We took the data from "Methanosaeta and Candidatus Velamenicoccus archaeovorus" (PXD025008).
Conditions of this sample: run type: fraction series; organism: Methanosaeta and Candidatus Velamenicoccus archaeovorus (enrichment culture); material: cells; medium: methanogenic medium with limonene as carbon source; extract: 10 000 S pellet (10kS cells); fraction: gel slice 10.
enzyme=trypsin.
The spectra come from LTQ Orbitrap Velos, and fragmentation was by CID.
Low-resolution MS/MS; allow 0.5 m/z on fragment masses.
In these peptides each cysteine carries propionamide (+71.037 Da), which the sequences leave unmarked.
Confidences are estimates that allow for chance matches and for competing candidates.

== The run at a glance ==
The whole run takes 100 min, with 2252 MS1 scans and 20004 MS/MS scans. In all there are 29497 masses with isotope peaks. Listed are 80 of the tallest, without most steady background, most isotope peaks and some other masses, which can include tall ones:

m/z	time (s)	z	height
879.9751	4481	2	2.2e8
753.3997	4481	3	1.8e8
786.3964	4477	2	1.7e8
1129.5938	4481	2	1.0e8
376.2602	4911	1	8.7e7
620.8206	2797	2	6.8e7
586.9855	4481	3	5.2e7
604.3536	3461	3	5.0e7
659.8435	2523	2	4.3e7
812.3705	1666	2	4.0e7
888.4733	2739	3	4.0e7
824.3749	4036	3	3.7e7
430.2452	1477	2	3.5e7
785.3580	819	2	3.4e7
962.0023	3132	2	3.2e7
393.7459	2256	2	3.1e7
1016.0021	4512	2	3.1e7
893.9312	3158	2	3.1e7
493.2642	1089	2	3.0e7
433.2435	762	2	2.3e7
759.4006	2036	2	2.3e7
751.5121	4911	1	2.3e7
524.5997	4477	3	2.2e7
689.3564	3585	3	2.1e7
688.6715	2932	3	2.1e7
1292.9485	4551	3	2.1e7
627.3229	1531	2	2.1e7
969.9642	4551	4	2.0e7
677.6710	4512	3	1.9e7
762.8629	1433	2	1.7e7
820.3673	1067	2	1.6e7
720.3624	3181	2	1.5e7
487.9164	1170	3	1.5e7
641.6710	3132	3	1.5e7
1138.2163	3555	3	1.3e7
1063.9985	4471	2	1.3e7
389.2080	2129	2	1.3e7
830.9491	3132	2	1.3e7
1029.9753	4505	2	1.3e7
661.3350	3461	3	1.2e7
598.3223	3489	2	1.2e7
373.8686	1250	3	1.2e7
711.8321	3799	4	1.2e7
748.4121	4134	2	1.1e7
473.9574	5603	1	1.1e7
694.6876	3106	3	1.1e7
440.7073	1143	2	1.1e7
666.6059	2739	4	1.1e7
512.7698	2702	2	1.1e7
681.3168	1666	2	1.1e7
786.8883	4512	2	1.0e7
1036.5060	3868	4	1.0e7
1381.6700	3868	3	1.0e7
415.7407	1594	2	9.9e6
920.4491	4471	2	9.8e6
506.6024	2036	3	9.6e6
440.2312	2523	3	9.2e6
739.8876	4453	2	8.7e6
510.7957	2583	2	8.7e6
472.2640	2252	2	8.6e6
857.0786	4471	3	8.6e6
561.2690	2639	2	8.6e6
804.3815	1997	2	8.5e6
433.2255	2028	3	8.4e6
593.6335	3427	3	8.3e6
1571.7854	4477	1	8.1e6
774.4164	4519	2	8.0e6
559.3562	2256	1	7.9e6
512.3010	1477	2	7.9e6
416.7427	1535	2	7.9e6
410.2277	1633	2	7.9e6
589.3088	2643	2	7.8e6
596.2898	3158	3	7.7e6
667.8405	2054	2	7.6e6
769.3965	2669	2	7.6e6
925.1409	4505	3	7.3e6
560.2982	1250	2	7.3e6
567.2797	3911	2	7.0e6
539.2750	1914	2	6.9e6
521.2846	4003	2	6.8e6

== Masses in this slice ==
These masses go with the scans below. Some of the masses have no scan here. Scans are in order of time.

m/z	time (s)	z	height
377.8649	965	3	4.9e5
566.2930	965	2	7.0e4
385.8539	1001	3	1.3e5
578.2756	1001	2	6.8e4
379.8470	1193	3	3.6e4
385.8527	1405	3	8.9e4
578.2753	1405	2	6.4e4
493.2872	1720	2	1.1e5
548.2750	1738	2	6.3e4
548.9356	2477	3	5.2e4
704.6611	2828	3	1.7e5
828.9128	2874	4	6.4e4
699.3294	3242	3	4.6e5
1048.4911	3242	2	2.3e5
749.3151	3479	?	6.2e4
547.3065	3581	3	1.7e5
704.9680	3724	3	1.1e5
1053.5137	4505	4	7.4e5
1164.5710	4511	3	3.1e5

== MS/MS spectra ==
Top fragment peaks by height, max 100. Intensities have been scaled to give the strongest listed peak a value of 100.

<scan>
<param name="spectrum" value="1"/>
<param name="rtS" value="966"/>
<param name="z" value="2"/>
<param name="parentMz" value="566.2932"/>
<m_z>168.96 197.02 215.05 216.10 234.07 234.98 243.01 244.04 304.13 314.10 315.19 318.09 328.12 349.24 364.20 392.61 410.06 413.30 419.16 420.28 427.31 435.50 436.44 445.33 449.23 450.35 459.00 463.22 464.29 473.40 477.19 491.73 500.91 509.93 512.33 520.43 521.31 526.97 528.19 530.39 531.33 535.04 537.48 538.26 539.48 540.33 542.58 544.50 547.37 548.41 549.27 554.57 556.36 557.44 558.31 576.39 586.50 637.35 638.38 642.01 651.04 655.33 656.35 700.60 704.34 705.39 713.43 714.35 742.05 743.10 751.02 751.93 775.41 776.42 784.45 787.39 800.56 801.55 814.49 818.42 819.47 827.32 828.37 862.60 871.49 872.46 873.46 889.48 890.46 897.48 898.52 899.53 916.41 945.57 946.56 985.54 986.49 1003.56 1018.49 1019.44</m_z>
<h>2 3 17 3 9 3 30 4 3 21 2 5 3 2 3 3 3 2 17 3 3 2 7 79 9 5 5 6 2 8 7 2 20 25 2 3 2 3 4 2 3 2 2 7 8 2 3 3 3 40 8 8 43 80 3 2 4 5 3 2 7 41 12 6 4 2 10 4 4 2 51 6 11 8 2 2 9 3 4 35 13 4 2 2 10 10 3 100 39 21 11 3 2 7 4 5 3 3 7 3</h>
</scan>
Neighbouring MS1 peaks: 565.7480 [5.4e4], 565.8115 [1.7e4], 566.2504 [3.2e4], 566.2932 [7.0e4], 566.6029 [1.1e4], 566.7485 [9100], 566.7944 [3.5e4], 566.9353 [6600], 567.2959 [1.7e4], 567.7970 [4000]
First choice: IEAYVHTGNK
Assignment confidence: secure
Could also be: none
Ions assigned: y8 889.48, precursor-H2O^2 557.44, y8^2 445.33, y5 556.36, y6 655.33, y8+i 890.46, y7 818.42, b2 243.01, y9^2 509.93, b3 314.10, y9-H2O^2 500.91, y4 419.16, a2 215.05, y7+i 819.47, y6+i 656.35, b6 713.43, b8 871.49, a4 449.23, y9 1018.49, y5-H2O 538.26, b4 477.19, y3 318.09, b9 985.54, y6-H2O 637.35, b7 814.49, b6+i 714.35, y4+i 420.28, y9+i 1019.44, b9+i 986.49, b5 576.39

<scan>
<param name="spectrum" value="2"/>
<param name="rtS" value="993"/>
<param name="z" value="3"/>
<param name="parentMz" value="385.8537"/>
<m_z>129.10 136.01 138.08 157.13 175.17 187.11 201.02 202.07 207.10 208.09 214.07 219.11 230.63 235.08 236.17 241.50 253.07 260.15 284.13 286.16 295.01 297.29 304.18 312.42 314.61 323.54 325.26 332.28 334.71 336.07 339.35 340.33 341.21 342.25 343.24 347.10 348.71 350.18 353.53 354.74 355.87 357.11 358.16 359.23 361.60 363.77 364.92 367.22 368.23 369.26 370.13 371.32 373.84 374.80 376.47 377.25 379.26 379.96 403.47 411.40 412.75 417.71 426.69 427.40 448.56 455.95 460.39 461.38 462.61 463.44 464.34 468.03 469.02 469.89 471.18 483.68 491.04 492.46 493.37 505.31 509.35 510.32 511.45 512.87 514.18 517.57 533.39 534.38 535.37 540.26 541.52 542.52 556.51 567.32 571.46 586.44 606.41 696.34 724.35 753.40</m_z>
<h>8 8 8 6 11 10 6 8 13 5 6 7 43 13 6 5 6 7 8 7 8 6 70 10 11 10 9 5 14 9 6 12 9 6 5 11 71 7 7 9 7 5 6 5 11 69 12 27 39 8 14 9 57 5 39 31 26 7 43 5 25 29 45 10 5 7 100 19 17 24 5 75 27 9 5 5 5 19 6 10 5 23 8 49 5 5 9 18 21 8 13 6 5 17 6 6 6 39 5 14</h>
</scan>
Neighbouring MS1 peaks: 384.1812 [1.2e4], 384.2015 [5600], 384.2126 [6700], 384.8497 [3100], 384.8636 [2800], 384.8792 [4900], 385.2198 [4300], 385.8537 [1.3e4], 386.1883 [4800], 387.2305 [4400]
First choice: KMSYGEGVER
Assignment confidence: secure
Could also be: none
Ions assigned: y4 460.39, b6^2 348.71, y2 304.18, b8^2 426.69, y3 403.47, b6 696.34, b7-H2O^2 368.23, b4 510.32, y4+i 461.38, b5 567.32, b7 753.40, y1 175.17, b3 347.10, b5^2 284.13, b4+i 511.45, b2 260.15

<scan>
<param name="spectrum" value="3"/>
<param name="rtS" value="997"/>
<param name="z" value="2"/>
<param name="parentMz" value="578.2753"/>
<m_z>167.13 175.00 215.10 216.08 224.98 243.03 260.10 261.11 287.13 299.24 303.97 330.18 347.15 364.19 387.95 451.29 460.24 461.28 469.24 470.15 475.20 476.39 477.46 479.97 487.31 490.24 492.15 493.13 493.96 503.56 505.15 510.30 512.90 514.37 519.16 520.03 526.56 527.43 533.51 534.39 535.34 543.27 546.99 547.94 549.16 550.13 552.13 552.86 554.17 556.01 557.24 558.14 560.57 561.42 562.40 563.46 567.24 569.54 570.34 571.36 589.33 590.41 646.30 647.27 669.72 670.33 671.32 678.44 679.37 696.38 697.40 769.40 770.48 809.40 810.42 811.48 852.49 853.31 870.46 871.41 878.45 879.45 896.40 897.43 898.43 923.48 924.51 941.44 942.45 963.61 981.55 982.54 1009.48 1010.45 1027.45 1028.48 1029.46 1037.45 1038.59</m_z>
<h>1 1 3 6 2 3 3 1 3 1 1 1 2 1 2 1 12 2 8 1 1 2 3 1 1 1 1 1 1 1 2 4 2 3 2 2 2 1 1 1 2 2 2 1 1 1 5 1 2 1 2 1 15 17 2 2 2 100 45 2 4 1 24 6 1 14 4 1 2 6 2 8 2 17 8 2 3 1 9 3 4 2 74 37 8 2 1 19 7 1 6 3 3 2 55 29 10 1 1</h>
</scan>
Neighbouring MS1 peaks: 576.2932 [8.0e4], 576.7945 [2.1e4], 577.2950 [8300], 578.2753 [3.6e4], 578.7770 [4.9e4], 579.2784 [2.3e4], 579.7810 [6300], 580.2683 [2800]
Same neutral mass as scan 2, in a different charge state and at about the same time. Recurring here: scan 2's b2, b4, b6 and y4.
First choice: KMSYGEGVER
Assignment confidence: secure
Could also be: none
Ions assigned: precursor-H2O^2 569.54, y8 896.40, y9 1027.45, y8+i 897.43, y9+i 1028.48, y6 646.30, y7 809.40, y4 460.24, y7+i 810.42, b9 981.55, b6 696.38, y6+i 647.27, y8-H2O 878.45, y5 589.33, b4 510.30, b2 260.10, b2-NH3 243.03, b9+i 982.54, y9^2 514.37, y2-NH3 287.13, b8 852.49, y9-H2O 1009.48, y4+i 461.28, b6-NH3 679.37, b6+i 697.40, y5+i 590.41, b8+i 853.31

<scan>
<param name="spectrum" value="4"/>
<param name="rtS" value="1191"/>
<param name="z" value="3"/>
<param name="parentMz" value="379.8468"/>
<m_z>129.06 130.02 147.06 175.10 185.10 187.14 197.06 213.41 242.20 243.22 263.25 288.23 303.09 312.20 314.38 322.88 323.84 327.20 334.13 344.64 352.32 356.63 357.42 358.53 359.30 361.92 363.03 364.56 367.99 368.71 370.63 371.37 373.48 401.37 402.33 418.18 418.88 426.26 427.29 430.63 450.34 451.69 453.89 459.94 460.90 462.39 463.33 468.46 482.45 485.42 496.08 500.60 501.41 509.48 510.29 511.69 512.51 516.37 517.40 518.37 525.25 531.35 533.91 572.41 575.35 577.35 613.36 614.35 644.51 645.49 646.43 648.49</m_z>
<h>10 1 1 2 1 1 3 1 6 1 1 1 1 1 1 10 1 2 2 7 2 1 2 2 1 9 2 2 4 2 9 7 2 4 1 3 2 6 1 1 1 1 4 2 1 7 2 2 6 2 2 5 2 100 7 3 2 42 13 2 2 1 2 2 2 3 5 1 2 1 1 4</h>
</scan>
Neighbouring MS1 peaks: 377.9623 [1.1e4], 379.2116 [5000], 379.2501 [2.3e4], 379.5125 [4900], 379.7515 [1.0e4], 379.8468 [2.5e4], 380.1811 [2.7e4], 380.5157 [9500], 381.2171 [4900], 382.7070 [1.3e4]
First choice: CGAFYVNHR
Assignment confidence: probable
Could also be: none
Ions assigned: y5^2 344.64, y3 426.26, b5 613.36, y7^2 453.89, y6^2 418.18, y4 525.25, b5+i 614.35, y3+i 427.29

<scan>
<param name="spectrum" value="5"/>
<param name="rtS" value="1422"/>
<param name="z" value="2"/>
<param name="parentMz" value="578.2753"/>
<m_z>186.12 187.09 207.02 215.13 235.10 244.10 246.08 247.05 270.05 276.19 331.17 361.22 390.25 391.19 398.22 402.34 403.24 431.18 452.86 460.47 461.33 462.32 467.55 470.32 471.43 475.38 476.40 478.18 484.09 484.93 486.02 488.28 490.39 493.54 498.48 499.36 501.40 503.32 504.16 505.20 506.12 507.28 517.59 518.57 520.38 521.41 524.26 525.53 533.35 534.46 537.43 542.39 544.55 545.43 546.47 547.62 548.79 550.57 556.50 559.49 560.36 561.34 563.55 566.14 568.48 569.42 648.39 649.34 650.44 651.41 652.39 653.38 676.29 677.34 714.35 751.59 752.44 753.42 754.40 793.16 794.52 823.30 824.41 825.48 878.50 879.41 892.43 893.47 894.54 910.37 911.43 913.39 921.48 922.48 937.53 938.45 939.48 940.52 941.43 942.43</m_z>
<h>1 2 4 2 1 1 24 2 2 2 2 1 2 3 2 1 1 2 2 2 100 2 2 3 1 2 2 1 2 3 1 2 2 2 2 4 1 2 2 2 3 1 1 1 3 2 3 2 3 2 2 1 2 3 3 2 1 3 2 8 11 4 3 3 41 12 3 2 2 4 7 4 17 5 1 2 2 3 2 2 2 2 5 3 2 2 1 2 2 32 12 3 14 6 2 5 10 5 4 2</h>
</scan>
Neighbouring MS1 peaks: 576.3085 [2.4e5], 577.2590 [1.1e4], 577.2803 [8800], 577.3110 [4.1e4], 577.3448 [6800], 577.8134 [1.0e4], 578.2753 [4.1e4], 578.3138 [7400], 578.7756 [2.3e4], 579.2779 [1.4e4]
First choice: SFPGDKYDAR
Assignment confidence: probable
Could also be: none
Ions assigned: y8^2 461.33, b8 910.37, y2 246.08, y8 921.48, b8+i 911.43, y5 652.39, y8+i 922.48, y7 824.41, y5+i 653.38, y4 524.26, y7+i 825.48, b5 504.16

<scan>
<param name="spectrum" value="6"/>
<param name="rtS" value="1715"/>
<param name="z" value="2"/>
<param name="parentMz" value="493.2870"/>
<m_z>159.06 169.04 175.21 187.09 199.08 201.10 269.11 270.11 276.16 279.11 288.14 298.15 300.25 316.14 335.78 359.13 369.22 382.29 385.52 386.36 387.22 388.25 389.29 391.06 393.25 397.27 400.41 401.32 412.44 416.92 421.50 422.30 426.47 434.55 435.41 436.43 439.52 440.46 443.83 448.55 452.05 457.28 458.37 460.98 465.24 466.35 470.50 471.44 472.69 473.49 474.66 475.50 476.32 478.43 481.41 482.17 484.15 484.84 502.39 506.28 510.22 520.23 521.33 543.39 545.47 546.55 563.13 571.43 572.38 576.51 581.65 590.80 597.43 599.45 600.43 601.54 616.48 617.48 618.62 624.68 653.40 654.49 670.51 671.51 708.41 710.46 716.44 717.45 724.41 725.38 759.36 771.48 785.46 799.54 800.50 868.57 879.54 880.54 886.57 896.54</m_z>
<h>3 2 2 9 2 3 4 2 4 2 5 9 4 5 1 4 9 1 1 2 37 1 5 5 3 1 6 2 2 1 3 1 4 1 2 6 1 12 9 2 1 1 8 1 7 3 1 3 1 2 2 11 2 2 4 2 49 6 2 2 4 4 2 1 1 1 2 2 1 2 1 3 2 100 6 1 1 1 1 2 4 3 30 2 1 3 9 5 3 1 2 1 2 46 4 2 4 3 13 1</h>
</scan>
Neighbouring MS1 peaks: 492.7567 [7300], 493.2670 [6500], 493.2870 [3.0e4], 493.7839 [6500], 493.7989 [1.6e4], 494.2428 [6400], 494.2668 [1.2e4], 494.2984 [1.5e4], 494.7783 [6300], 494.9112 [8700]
First choice: LLEQDVLR
Assignment confidence: favoured
Could also be: VTVPKQGEK (outside chance)
Different peptides fit this precursor.
Ions assigned for the leading candidate: b5 599.45, y3 387.22, y3-H2O 369.22, b5+i 600.43, y2 288.14, y6 759.36, y4 502.39, y3+i 388.25

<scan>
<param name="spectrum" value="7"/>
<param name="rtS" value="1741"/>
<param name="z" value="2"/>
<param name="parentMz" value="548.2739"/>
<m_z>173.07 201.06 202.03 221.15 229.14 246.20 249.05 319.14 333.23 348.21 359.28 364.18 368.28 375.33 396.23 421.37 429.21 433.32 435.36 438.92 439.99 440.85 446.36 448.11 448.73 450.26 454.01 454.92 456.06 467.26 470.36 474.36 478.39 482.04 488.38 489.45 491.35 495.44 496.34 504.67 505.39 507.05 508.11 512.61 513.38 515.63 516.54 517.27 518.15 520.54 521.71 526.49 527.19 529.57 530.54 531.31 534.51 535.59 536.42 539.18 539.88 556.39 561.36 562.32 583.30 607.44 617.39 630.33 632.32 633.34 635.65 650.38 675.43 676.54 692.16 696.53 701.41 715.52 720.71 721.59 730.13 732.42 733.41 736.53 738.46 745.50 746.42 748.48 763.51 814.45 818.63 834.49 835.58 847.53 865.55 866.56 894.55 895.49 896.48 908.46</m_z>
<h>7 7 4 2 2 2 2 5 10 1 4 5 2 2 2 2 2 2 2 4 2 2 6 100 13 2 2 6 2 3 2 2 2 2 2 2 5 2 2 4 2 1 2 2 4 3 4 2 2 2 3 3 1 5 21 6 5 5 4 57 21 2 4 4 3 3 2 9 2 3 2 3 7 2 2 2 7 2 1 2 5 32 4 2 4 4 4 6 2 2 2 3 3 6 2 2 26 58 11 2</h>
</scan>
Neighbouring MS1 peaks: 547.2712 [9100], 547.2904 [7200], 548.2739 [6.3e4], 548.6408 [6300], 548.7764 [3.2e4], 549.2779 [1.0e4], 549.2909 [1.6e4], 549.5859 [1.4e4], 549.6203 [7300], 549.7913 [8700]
First choice: SLYGNDISAR
Assignment confidence: secure
Could also be: none
Ions assigned: y8^2 448.11, y8 895.49, precursor-H2O^2 539.18, y7 732.42, y8+i 896.48, y3 333.23, y6 675.43, y4 446.36, b3 364.18, y7+i 733.41, y5 561.36, b7-H2O 745.50, b6 650.38, b6-NH3 633.34, b7 763.51, y2 246.20, y6+i 676.54

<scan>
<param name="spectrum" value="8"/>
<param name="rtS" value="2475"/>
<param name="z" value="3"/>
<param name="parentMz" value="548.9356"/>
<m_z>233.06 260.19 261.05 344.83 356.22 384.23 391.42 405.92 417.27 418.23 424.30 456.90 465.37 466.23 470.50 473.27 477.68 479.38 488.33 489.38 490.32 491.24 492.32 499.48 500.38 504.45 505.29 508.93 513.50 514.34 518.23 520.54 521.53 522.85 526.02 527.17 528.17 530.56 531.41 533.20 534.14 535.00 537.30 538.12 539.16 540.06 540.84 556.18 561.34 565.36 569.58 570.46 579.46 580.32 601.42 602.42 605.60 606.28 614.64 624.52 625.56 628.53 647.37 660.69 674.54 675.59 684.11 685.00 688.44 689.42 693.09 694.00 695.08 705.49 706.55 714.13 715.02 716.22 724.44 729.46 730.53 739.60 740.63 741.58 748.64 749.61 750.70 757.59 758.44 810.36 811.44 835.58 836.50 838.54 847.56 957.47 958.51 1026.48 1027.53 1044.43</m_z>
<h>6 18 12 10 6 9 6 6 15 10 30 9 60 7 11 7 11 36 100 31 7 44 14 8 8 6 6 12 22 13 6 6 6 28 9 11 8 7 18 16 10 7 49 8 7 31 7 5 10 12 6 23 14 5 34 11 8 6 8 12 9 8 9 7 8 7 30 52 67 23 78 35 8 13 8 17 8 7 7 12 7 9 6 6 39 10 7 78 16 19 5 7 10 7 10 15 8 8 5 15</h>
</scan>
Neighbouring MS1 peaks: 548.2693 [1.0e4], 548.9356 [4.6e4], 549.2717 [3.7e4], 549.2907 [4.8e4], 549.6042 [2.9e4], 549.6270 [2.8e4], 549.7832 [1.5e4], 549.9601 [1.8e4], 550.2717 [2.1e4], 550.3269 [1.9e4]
First choice: MEEKEYFSIAQAAK
Assignment confidence: secure
Could also be: none
Ions assigned: y5 488.33, y12^2 693.09, y13^2 757.59, y7 688.44, b7^2 479.38, y6 601.42, y5+i 489.38, b8^2 522.85, b9-H2O^2 570.46, y7+i 689.42, b6 810.36, b7 957.47, y4 417.27, b8 1044.43, b9^2 579.46, b12-H2O^2 705.49, y6+i 602.42, y7^2 344.83, b5 647.37, b7+i 958.51, y11^2 628.53, y8 835.58, a2 233.06, b4 518.23, b6+i 811.44

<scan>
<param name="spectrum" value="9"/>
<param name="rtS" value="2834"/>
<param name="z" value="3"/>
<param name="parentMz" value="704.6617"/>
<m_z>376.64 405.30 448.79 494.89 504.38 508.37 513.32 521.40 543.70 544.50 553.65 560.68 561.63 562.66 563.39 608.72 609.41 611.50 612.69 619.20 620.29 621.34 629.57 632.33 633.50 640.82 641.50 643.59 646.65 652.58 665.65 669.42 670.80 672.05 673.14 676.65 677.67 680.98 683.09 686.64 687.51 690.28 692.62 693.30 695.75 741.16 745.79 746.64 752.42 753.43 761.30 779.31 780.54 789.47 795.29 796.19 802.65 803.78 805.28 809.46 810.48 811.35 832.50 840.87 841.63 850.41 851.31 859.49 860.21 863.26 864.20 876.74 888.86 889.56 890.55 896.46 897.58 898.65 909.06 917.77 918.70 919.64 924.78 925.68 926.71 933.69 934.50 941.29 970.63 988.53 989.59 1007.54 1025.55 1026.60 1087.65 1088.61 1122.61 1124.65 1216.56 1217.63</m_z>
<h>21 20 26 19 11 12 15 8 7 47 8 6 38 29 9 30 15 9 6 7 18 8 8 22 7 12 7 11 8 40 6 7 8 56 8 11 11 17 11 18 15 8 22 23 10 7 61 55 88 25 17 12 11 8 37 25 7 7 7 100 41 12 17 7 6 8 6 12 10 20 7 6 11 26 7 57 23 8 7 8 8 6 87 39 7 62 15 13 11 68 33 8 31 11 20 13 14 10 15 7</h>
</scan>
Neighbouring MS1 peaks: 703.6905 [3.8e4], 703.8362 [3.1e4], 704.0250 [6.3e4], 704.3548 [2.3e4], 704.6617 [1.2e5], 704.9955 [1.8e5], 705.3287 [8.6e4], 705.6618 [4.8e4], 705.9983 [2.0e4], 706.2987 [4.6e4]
First choice: FVADAQEAGVVESGPM[Oxidation]FEGR
Assignment confidence: secure
Could also be: none
Ions assigned: y7 809.46, y6 752.42, b10 988.53, y18^2 933.69, y8 896.46, b14-H2O^2 672.05, b11^2 544.50, y7+i 810.48, b13^2 652.58, b10+i 989.59, y9 1025.55, y8^2 448.79, b9 889.56, y6+i 753.43, y8+i 897.58, b11 1087.65, a4 or y7^2 405.30, b10^2 494.89, b14^2 680.98, b8 832.50, y9^2 513.32, b11+i 1088.61, b18^2 941.29, y4 508.37, y12^2 640.82, y9+i 1026.60, b5 504.38, y13^2 676.65, y10 1124.65, y9-H2O 1007.54, y14^2 741.16, b9+i 890.55

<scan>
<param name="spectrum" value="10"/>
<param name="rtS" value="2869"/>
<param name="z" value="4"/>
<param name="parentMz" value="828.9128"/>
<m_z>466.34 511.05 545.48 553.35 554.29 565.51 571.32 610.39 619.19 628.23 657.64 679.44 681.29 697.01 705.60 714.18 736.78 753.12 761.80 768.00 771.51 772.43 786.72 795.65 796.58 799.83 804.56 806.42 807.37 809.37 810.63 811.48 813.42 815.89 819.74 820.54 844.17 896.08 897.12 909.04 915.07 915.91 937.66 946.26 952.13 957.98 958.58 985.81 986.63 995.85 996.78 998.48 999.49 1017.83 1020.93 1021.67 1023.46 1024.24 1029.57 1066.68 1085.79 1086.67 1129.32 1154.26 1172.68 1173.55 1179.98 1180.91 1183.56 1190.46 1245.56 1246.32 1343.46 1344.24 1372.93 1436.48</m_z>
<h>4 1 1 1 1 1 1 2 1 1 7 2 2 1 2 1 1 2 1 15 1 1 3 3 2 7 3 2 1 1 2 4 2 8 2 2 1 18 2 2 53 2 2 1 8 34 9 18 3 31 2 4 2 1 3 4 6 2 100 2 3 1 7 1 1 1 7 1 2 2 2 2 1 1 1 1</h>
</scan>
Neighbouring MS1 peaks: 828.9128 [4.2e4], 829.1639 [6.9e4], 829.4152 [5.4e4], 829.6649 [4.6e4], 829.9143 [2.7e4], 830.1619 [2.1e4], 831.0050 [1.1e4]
First choice: VQTLEGPVMTSEAPVSFEKESSGATAATMTKK
Assignment confidence: probable
Could also be: none
Ions assigned: y30^3 1029.57, y27^3 915.07, y28^3 957.98, y29^3 995.85, y19^2 985.81, y26^3 896.08, b18^2 952.13, y22^2 1129.32, y20^2 1020.93, y21^2 1085.79, b6-H2O 610.39

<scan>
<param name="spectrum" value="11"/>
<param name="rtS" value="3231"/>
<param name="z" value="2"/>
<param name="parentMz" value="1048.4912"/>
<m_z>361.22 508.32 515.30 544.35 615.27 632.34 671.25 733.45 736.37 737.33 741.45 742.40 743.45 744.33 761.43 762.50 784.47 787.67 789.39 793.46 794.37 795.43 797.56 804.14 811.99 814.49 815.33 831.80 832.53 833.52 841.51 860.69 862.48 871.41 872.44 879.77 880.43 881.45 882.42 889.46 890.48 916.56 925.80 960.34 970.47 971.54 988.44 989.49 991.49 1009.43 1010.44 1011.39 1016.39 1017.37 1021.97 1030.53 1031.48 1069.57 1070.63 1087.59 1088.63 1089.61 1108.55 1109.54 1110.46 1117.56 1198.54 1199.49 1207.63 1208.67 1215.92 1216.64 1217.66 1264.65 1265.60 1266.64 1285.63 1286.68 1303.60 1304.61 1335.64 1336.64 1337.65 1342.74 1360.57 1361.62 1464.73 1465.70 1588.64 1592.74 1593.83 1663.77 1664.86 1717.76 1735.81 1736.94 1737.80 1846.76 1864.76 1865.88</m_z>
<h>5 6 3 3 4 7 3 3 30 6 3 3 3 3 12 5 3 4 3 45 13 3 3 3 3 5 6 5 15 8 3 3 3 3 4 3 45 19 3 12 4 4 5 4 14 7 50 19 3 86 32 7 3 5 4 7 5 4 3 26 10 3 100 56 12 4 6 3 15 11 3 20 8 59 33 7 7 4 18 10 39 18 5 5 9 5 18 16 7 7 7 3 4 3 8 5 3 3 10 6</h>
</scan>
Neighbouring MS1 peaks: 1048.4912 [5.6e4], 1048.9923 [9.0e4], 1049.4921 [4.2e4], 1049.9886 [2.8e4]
Relative to scan 9, the neutral mass is about 16.00 Da lighter. The peaks in common include scan 9's b9, b10, b11 and y4. Moved by the same mass: that scan's y6 to 736.37, y7 to 793.46, y8 to 880.43, y9 to 1009.43, y10 to 1108.55.
First choice: FVADAQEAGVVESGPMFEGR
Assignment confidence: secure
Could also be: none
Ions assigned: y10 1108.55, y9 1009.43, y12 1264.65, y10+i 1109.54, b10 988.44, y7 793.46, y8 880.43, y13 1335.64, y12+i 1265.60, y9+i 1010.44, y6 736.37, b11 1087.59, b12 1216.64, y8+i 881.45, b10+i 989.49, y13+i 1336.64, y14 1464.73, b13 1303.60, y14+i 1465.70, y11 1207.63, b8 or y16^2 832.53, b10-H2O 970.47, y7+i 794.37, b9 889.46, b7 761.43, y11+i 1208.67, b11+i 1088.63, b13+i 1304.61, b18 1864.76, b14 1360.57, b12+i 1217.66, b17 1735.81, y15+i 1593.83, b16 1588.64, y15 1592.74, b13-H2O 1285.63, b6 632.34, y6+i 737.33, b12-H2O 1198.54, y4 508.32, b8-NH3 815.33, b18+i 1865.88, b7+i 762.50, b17+i 1736.94, b8-H2O 814.49, y3 361.22, b14+i 1361.62, b14-H2O 1342.74, b9+i 890.48, b9-NH3 872.44, b11-H2O 1069.57, y16+i 1664.86, b6-NH3 615.27, b7-NH3 744.33, y8-H2O 862.48, y9-H2O 991.49, b9-H2O 871.41, y16 1663.77, b12-H2O+i 1199.49, b17-H2O 1717.76

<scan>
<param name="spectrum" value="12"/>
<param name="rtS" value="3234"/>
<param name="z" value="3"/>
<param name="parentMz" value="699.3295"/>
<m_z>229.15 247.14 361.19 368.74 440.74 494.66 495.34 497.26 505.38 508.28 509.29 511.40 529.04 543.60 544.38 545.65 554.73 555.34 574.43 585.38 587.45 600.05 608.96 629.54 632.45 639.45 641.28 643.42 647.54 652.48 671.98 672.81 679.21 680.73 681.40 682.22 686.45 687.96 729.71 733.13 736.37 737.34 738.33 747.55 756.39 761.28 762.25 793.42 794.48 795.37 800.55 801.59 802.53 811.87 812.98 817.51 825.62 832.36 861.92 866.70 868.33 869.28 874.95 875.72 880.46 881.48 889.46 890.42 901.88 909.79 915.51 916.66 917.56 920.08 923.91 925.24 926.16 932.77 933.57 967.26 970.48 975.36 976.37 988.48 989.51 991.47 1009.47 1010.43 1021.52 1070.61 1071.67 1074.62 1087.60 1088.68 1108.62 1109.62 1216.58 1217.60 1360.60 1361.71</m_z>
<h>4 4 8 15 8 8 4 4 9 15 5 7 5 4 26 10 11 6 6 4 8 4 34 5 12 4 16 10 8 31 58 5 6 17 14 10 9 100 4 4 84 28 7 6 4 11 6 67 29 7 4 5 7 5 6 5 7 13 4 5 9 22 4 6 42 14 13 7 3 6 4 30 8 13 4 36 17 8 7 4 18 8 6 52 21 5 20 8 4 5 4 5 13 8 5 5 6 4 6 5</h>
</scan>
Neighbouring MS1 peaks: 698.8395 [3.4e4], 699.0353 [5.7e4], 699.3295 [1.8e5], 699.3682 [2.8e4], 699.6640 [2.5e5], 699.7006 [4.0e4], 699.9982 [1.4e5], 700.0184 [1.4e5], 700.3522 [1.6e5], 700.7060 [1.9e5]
The same neutral mass as scan 11, in a different charge state and at about the same time. Recurring here: that scan's b14, y3, y4, y6, y7, y8, y9 and y10.
First choice: FVADAQEAGVVESGPMFEGR
Assignment confidence: secure
Could also be: none
Ions assigned: y6 736.37, y7 793.42, b14-H2O^2 671.98, b10 988.48, y8 880.46, y18^2 925.24, b12^2 608.96, b13^2 652.48, y18-H2O^2 916.66, y7+i 794.48, y6+i 737.34, b11^2 544.38, b10+i 989.51, y9 1009.47, b10-H2O 970.48, b14^2 680.73, y4 508.28, y6^2 368.74, y8+i 881.48, b8 or y16^2 832.36, b9 889.46, b11 1087.60, b6 632.45, b7 761.28, y10^2 554.73, b13-H2O^2 643.42, b17^2 868.33, y9^2 505.38, b18^2 932.77, b10^2 494.66, y8^2 440.74, y3 361.19, y9+i 1010.43, b11+i 1088.68, b9+i 890.42, b12 1216.58, b7+i 762.25, b14 1360.60, y10 1108.62, y4+i 509.29, y9-H2O 991.47, b14+i 1361.71, y5 639.45, b2 247.14, b2-H2O 229.15, b12+i 1217.60

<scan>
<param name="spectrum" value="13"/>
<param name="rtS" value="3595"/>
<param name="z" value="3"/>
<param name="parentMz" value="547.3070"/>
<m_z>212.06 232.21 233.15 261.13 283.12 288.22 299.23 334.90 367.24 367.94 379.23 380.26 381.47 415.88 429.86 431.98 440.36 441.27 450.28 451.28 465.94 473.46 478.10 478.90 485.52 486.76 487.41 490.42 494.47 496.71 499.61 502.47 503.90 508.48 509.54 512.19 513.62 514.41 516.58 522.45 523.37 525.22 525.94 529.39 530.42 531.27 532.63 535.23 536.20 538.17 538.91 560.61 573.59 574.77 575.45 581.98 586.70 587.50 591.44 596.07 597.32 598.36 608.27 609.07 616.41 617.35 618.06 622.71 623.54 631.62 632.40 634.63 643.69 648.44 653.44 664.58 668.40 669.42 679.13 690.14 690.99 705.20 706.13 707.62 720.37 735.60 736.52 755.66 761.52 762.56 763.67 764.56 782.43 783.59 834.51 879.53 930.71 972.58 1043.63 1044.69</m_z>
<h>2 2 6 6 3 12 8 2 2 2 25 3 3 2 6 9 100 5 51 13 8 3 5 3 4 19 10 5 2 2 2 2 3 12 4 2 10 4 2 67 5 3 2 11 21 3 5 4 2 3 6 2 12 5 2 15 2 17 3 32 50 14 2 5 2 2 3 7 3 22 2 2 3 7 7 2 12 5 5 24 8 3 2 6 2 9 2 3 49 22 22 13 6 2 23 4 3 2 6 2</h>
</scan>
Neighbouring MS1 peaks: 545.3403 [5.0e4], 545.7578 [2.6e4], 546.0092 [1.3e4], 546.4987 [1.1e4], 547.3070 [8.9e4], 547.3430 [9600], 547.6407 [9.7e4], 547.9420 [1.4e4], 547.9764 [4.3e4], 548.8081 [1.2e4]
First choice: IGIAHVGLPNAFAFGR
Assignment confidence: secure
Could also be: none
Ions assigned: y8^2 440.36, b11^2 522.45, y4 450.28, y5 597.32, b8 761.52, b12^2 596.07, y3 379.23, b13^2 631.62, b8+i 762.56, b10^2 486.76, y5+i 598.36, y4+i 451.28, y6 668.40, y14^2 735.60, b7 648.44, y7 782.43, b11 1043.63, y6+i 669.42, y8 879.53, y3+i 380.26, b6 591.44, b11+i 1044.69, y2 232.21, y7+i 783.59, b10 972.58

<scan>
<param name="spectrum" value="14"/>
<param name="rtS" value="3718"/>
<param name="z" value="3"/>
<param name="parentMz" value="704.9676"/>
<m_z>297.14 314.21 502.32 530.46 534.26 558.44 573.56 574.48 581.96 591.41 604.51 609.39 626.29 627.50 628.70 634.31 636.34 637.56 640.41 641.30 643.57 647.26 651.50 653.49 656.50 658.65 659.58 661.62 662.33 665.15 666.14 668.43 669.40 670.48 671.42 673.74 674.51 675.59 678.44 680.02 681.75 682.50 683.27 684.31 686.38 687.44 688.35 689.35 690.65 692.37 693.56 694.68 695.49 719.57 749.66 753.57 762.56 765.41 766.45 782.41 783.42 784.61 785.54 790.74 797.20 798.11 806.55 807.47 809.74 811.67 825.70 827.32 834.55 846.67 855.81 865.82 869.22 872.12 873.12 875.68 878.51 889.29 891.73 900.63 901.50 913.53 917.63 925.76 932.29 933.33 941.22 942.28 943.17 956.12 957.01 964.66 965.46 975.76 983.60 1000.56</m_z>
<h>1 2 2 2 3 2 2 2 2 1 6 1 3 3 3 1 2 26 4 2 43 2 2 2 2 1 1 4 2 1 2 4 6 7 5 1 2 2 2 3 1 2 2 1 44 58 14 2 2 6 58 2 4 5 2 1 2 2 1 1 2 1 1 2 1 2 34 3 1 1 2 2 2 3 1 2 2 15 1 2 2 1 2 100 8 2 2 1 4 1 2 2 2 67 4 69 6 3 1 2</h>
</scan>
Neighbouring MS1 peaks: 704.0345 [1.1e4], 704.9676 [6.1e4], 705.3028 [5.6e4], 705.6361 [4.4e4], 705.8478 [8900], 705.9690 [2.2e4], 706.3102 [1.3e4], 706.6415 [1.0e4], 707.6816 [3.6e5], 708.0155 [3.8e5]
First choice: GQQGMCDDFFEIHWSNK
Assignment confidence: secure
Could also be: none
Ions assigned: y14^2 900.63, y15^2 964.66, y16^3 686.38, y15^3 643.57, y12^2 806.55, y15-H2O^3 637.56, y13^2 872.12, y9^2 604.51, y11^2 719.57, y4 534.26, b3 314.21

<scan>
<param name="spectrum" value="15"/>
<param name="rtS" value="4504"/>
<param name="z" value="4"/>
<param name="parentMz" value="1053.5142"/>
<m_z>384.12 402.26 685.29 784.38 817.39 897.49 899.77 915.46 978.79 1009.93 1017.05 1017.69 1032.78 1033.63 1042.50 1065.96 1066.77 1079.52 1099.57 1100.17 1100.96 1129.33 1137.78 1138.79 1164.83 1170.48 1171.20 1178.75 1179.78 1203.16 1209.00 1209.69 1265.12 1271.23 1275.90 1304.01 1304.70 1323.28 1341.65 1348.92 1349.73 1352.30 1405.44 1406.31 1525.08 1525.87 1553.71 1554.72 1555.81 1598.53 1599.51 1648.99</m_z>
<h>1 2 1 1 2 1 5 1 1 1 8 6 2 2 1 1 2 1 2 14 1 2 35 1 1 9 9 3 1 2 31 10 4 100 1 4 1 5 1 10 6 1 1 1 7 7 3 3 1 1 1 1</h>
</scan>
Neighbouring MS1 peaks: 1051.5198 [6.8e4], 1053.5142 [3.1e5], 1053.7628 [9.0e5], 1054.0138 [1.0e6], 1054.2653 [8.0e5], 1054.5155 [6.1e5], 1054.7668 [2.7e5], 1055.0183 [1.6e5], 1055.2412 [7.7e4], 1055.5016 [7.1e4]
First choice: TGSGVWDVLTFPAAIPKDYEPLYHPDYVFDQVEQADK
Assignment confidence: probable
Could also be: none
Ions assigned: y31^3 1209.00, y22^2 1348.92, y30^3 or b22-H2O^2 1170.48, y26^3 1017.05, y26^2 1525.08, y22^3 899.77, y33^3 1304.01, y13 1553.71, y13+i 1554.72, y17^2 1032.78, y28^3 1099.57

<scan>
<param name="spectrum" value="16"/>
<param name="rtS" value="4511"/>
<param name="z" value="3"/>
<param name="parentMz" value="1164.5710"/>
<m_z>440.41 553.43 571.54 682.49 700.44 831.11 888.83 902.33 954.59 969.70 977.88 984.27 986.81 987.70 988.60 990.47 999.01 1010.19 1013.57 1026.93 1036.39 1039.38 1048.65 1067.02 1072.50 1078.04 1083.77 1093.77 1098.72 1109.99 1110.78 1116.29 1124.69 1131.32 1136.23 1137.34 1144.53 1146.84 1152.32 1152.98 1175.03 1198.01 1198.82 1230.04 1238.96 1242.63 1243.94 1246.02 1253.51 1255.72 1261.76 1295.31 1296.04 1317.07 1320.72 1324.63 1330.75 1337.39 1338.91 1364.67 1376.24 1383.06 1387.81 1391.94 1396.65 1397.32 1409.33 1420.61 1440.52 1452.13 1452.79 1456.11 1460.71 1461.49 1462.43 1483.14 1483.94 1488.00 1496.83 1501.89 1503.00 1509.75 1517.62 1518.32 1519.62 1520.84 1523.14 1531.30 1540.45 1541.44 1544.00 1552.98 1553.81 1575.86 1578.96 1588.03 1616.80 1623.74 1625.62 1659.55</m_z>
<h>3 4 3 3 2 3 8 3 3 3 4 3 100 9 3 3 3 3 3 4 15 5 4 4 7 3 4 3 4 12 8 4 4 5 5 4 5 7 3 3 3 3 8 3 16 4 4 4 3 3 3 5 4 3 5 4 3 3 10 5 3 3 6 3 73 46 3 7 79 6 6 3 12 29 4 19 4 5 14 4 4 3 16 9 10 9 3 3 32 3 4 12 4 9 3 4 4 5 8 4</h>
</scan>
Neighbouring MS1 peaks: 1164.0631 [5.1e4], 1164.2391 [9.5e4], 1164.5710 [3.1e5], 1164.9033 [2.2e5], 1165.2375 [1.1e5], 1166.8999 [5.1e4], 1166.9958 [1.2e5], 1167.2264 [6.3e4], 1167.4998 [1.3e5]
First choice: EEQAIEDSLEEFVPVDRN[Deamidated]EYEQIVQAIAAR
Assignment confidence: favoured
Could also be: EEQAIEDSLEEFVPVDRNEYEQIVQAIAAR at M+1 (outside chance)
Either deamidation, or the instrument picked a heavier isotope.
Ions assigned for the leading candidate: y17^2 986.81, y24^2 1396.65, y25^2 1461.49, y26^2 1517.62, y21^2 1238.96, y18^2 1036.39, y27^2 1552.98, y19^2 1109.99, y23^2 1338.91, b13 1519.62, y15^2 888.83, b12 1420.61, b10 1144.53, b14 1616.80, y10 1098.72, y9 969.70, y11 1261.76, b8 902.33, b6 700.44

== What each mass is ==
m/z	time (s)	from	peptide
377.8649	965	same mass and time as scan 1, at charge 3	IEAYVHTGNK
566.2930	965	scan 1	IEAYVHTGNK
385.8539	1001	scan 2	KMSYGEGVER
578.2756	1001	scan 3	KMSYGEGVER
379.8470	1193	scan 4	CGAFYVNHR
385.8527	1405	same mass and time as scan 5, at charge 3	SFPGDKYDAR
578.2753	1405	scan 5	SFPGDKYDAR
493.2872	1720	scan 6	LLEQDVLR (uncertain)
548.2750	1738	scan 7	SLYGNDISAR
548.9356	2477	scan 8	MEEKEYFSIAQAAK
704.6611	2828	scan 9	FVADAQEAGVVESGPM[Oxidation]FEGR
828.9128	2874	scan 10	VQTLEGPVMTSEAPVSFEKESSGATAATMTKK
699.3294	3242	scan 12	FVADAQEAGVVESGPMFEGR
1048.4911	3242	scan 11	FVADAQEAGVVESGPMFEGR
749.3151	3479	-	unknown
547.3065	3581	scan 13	IGIAHVGLPNAFAFGR
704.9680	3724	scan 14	GQQGMCDDFFEIHWSNK
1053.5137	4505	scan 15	TGSGVWDVLTFPAAIPKDYEPLYHPDYVFDQVEQADK
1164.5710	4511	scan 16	EEQAIEDSLEEFVPVDRN[Deamidated]EYEQIVQAIAAR (uncertain)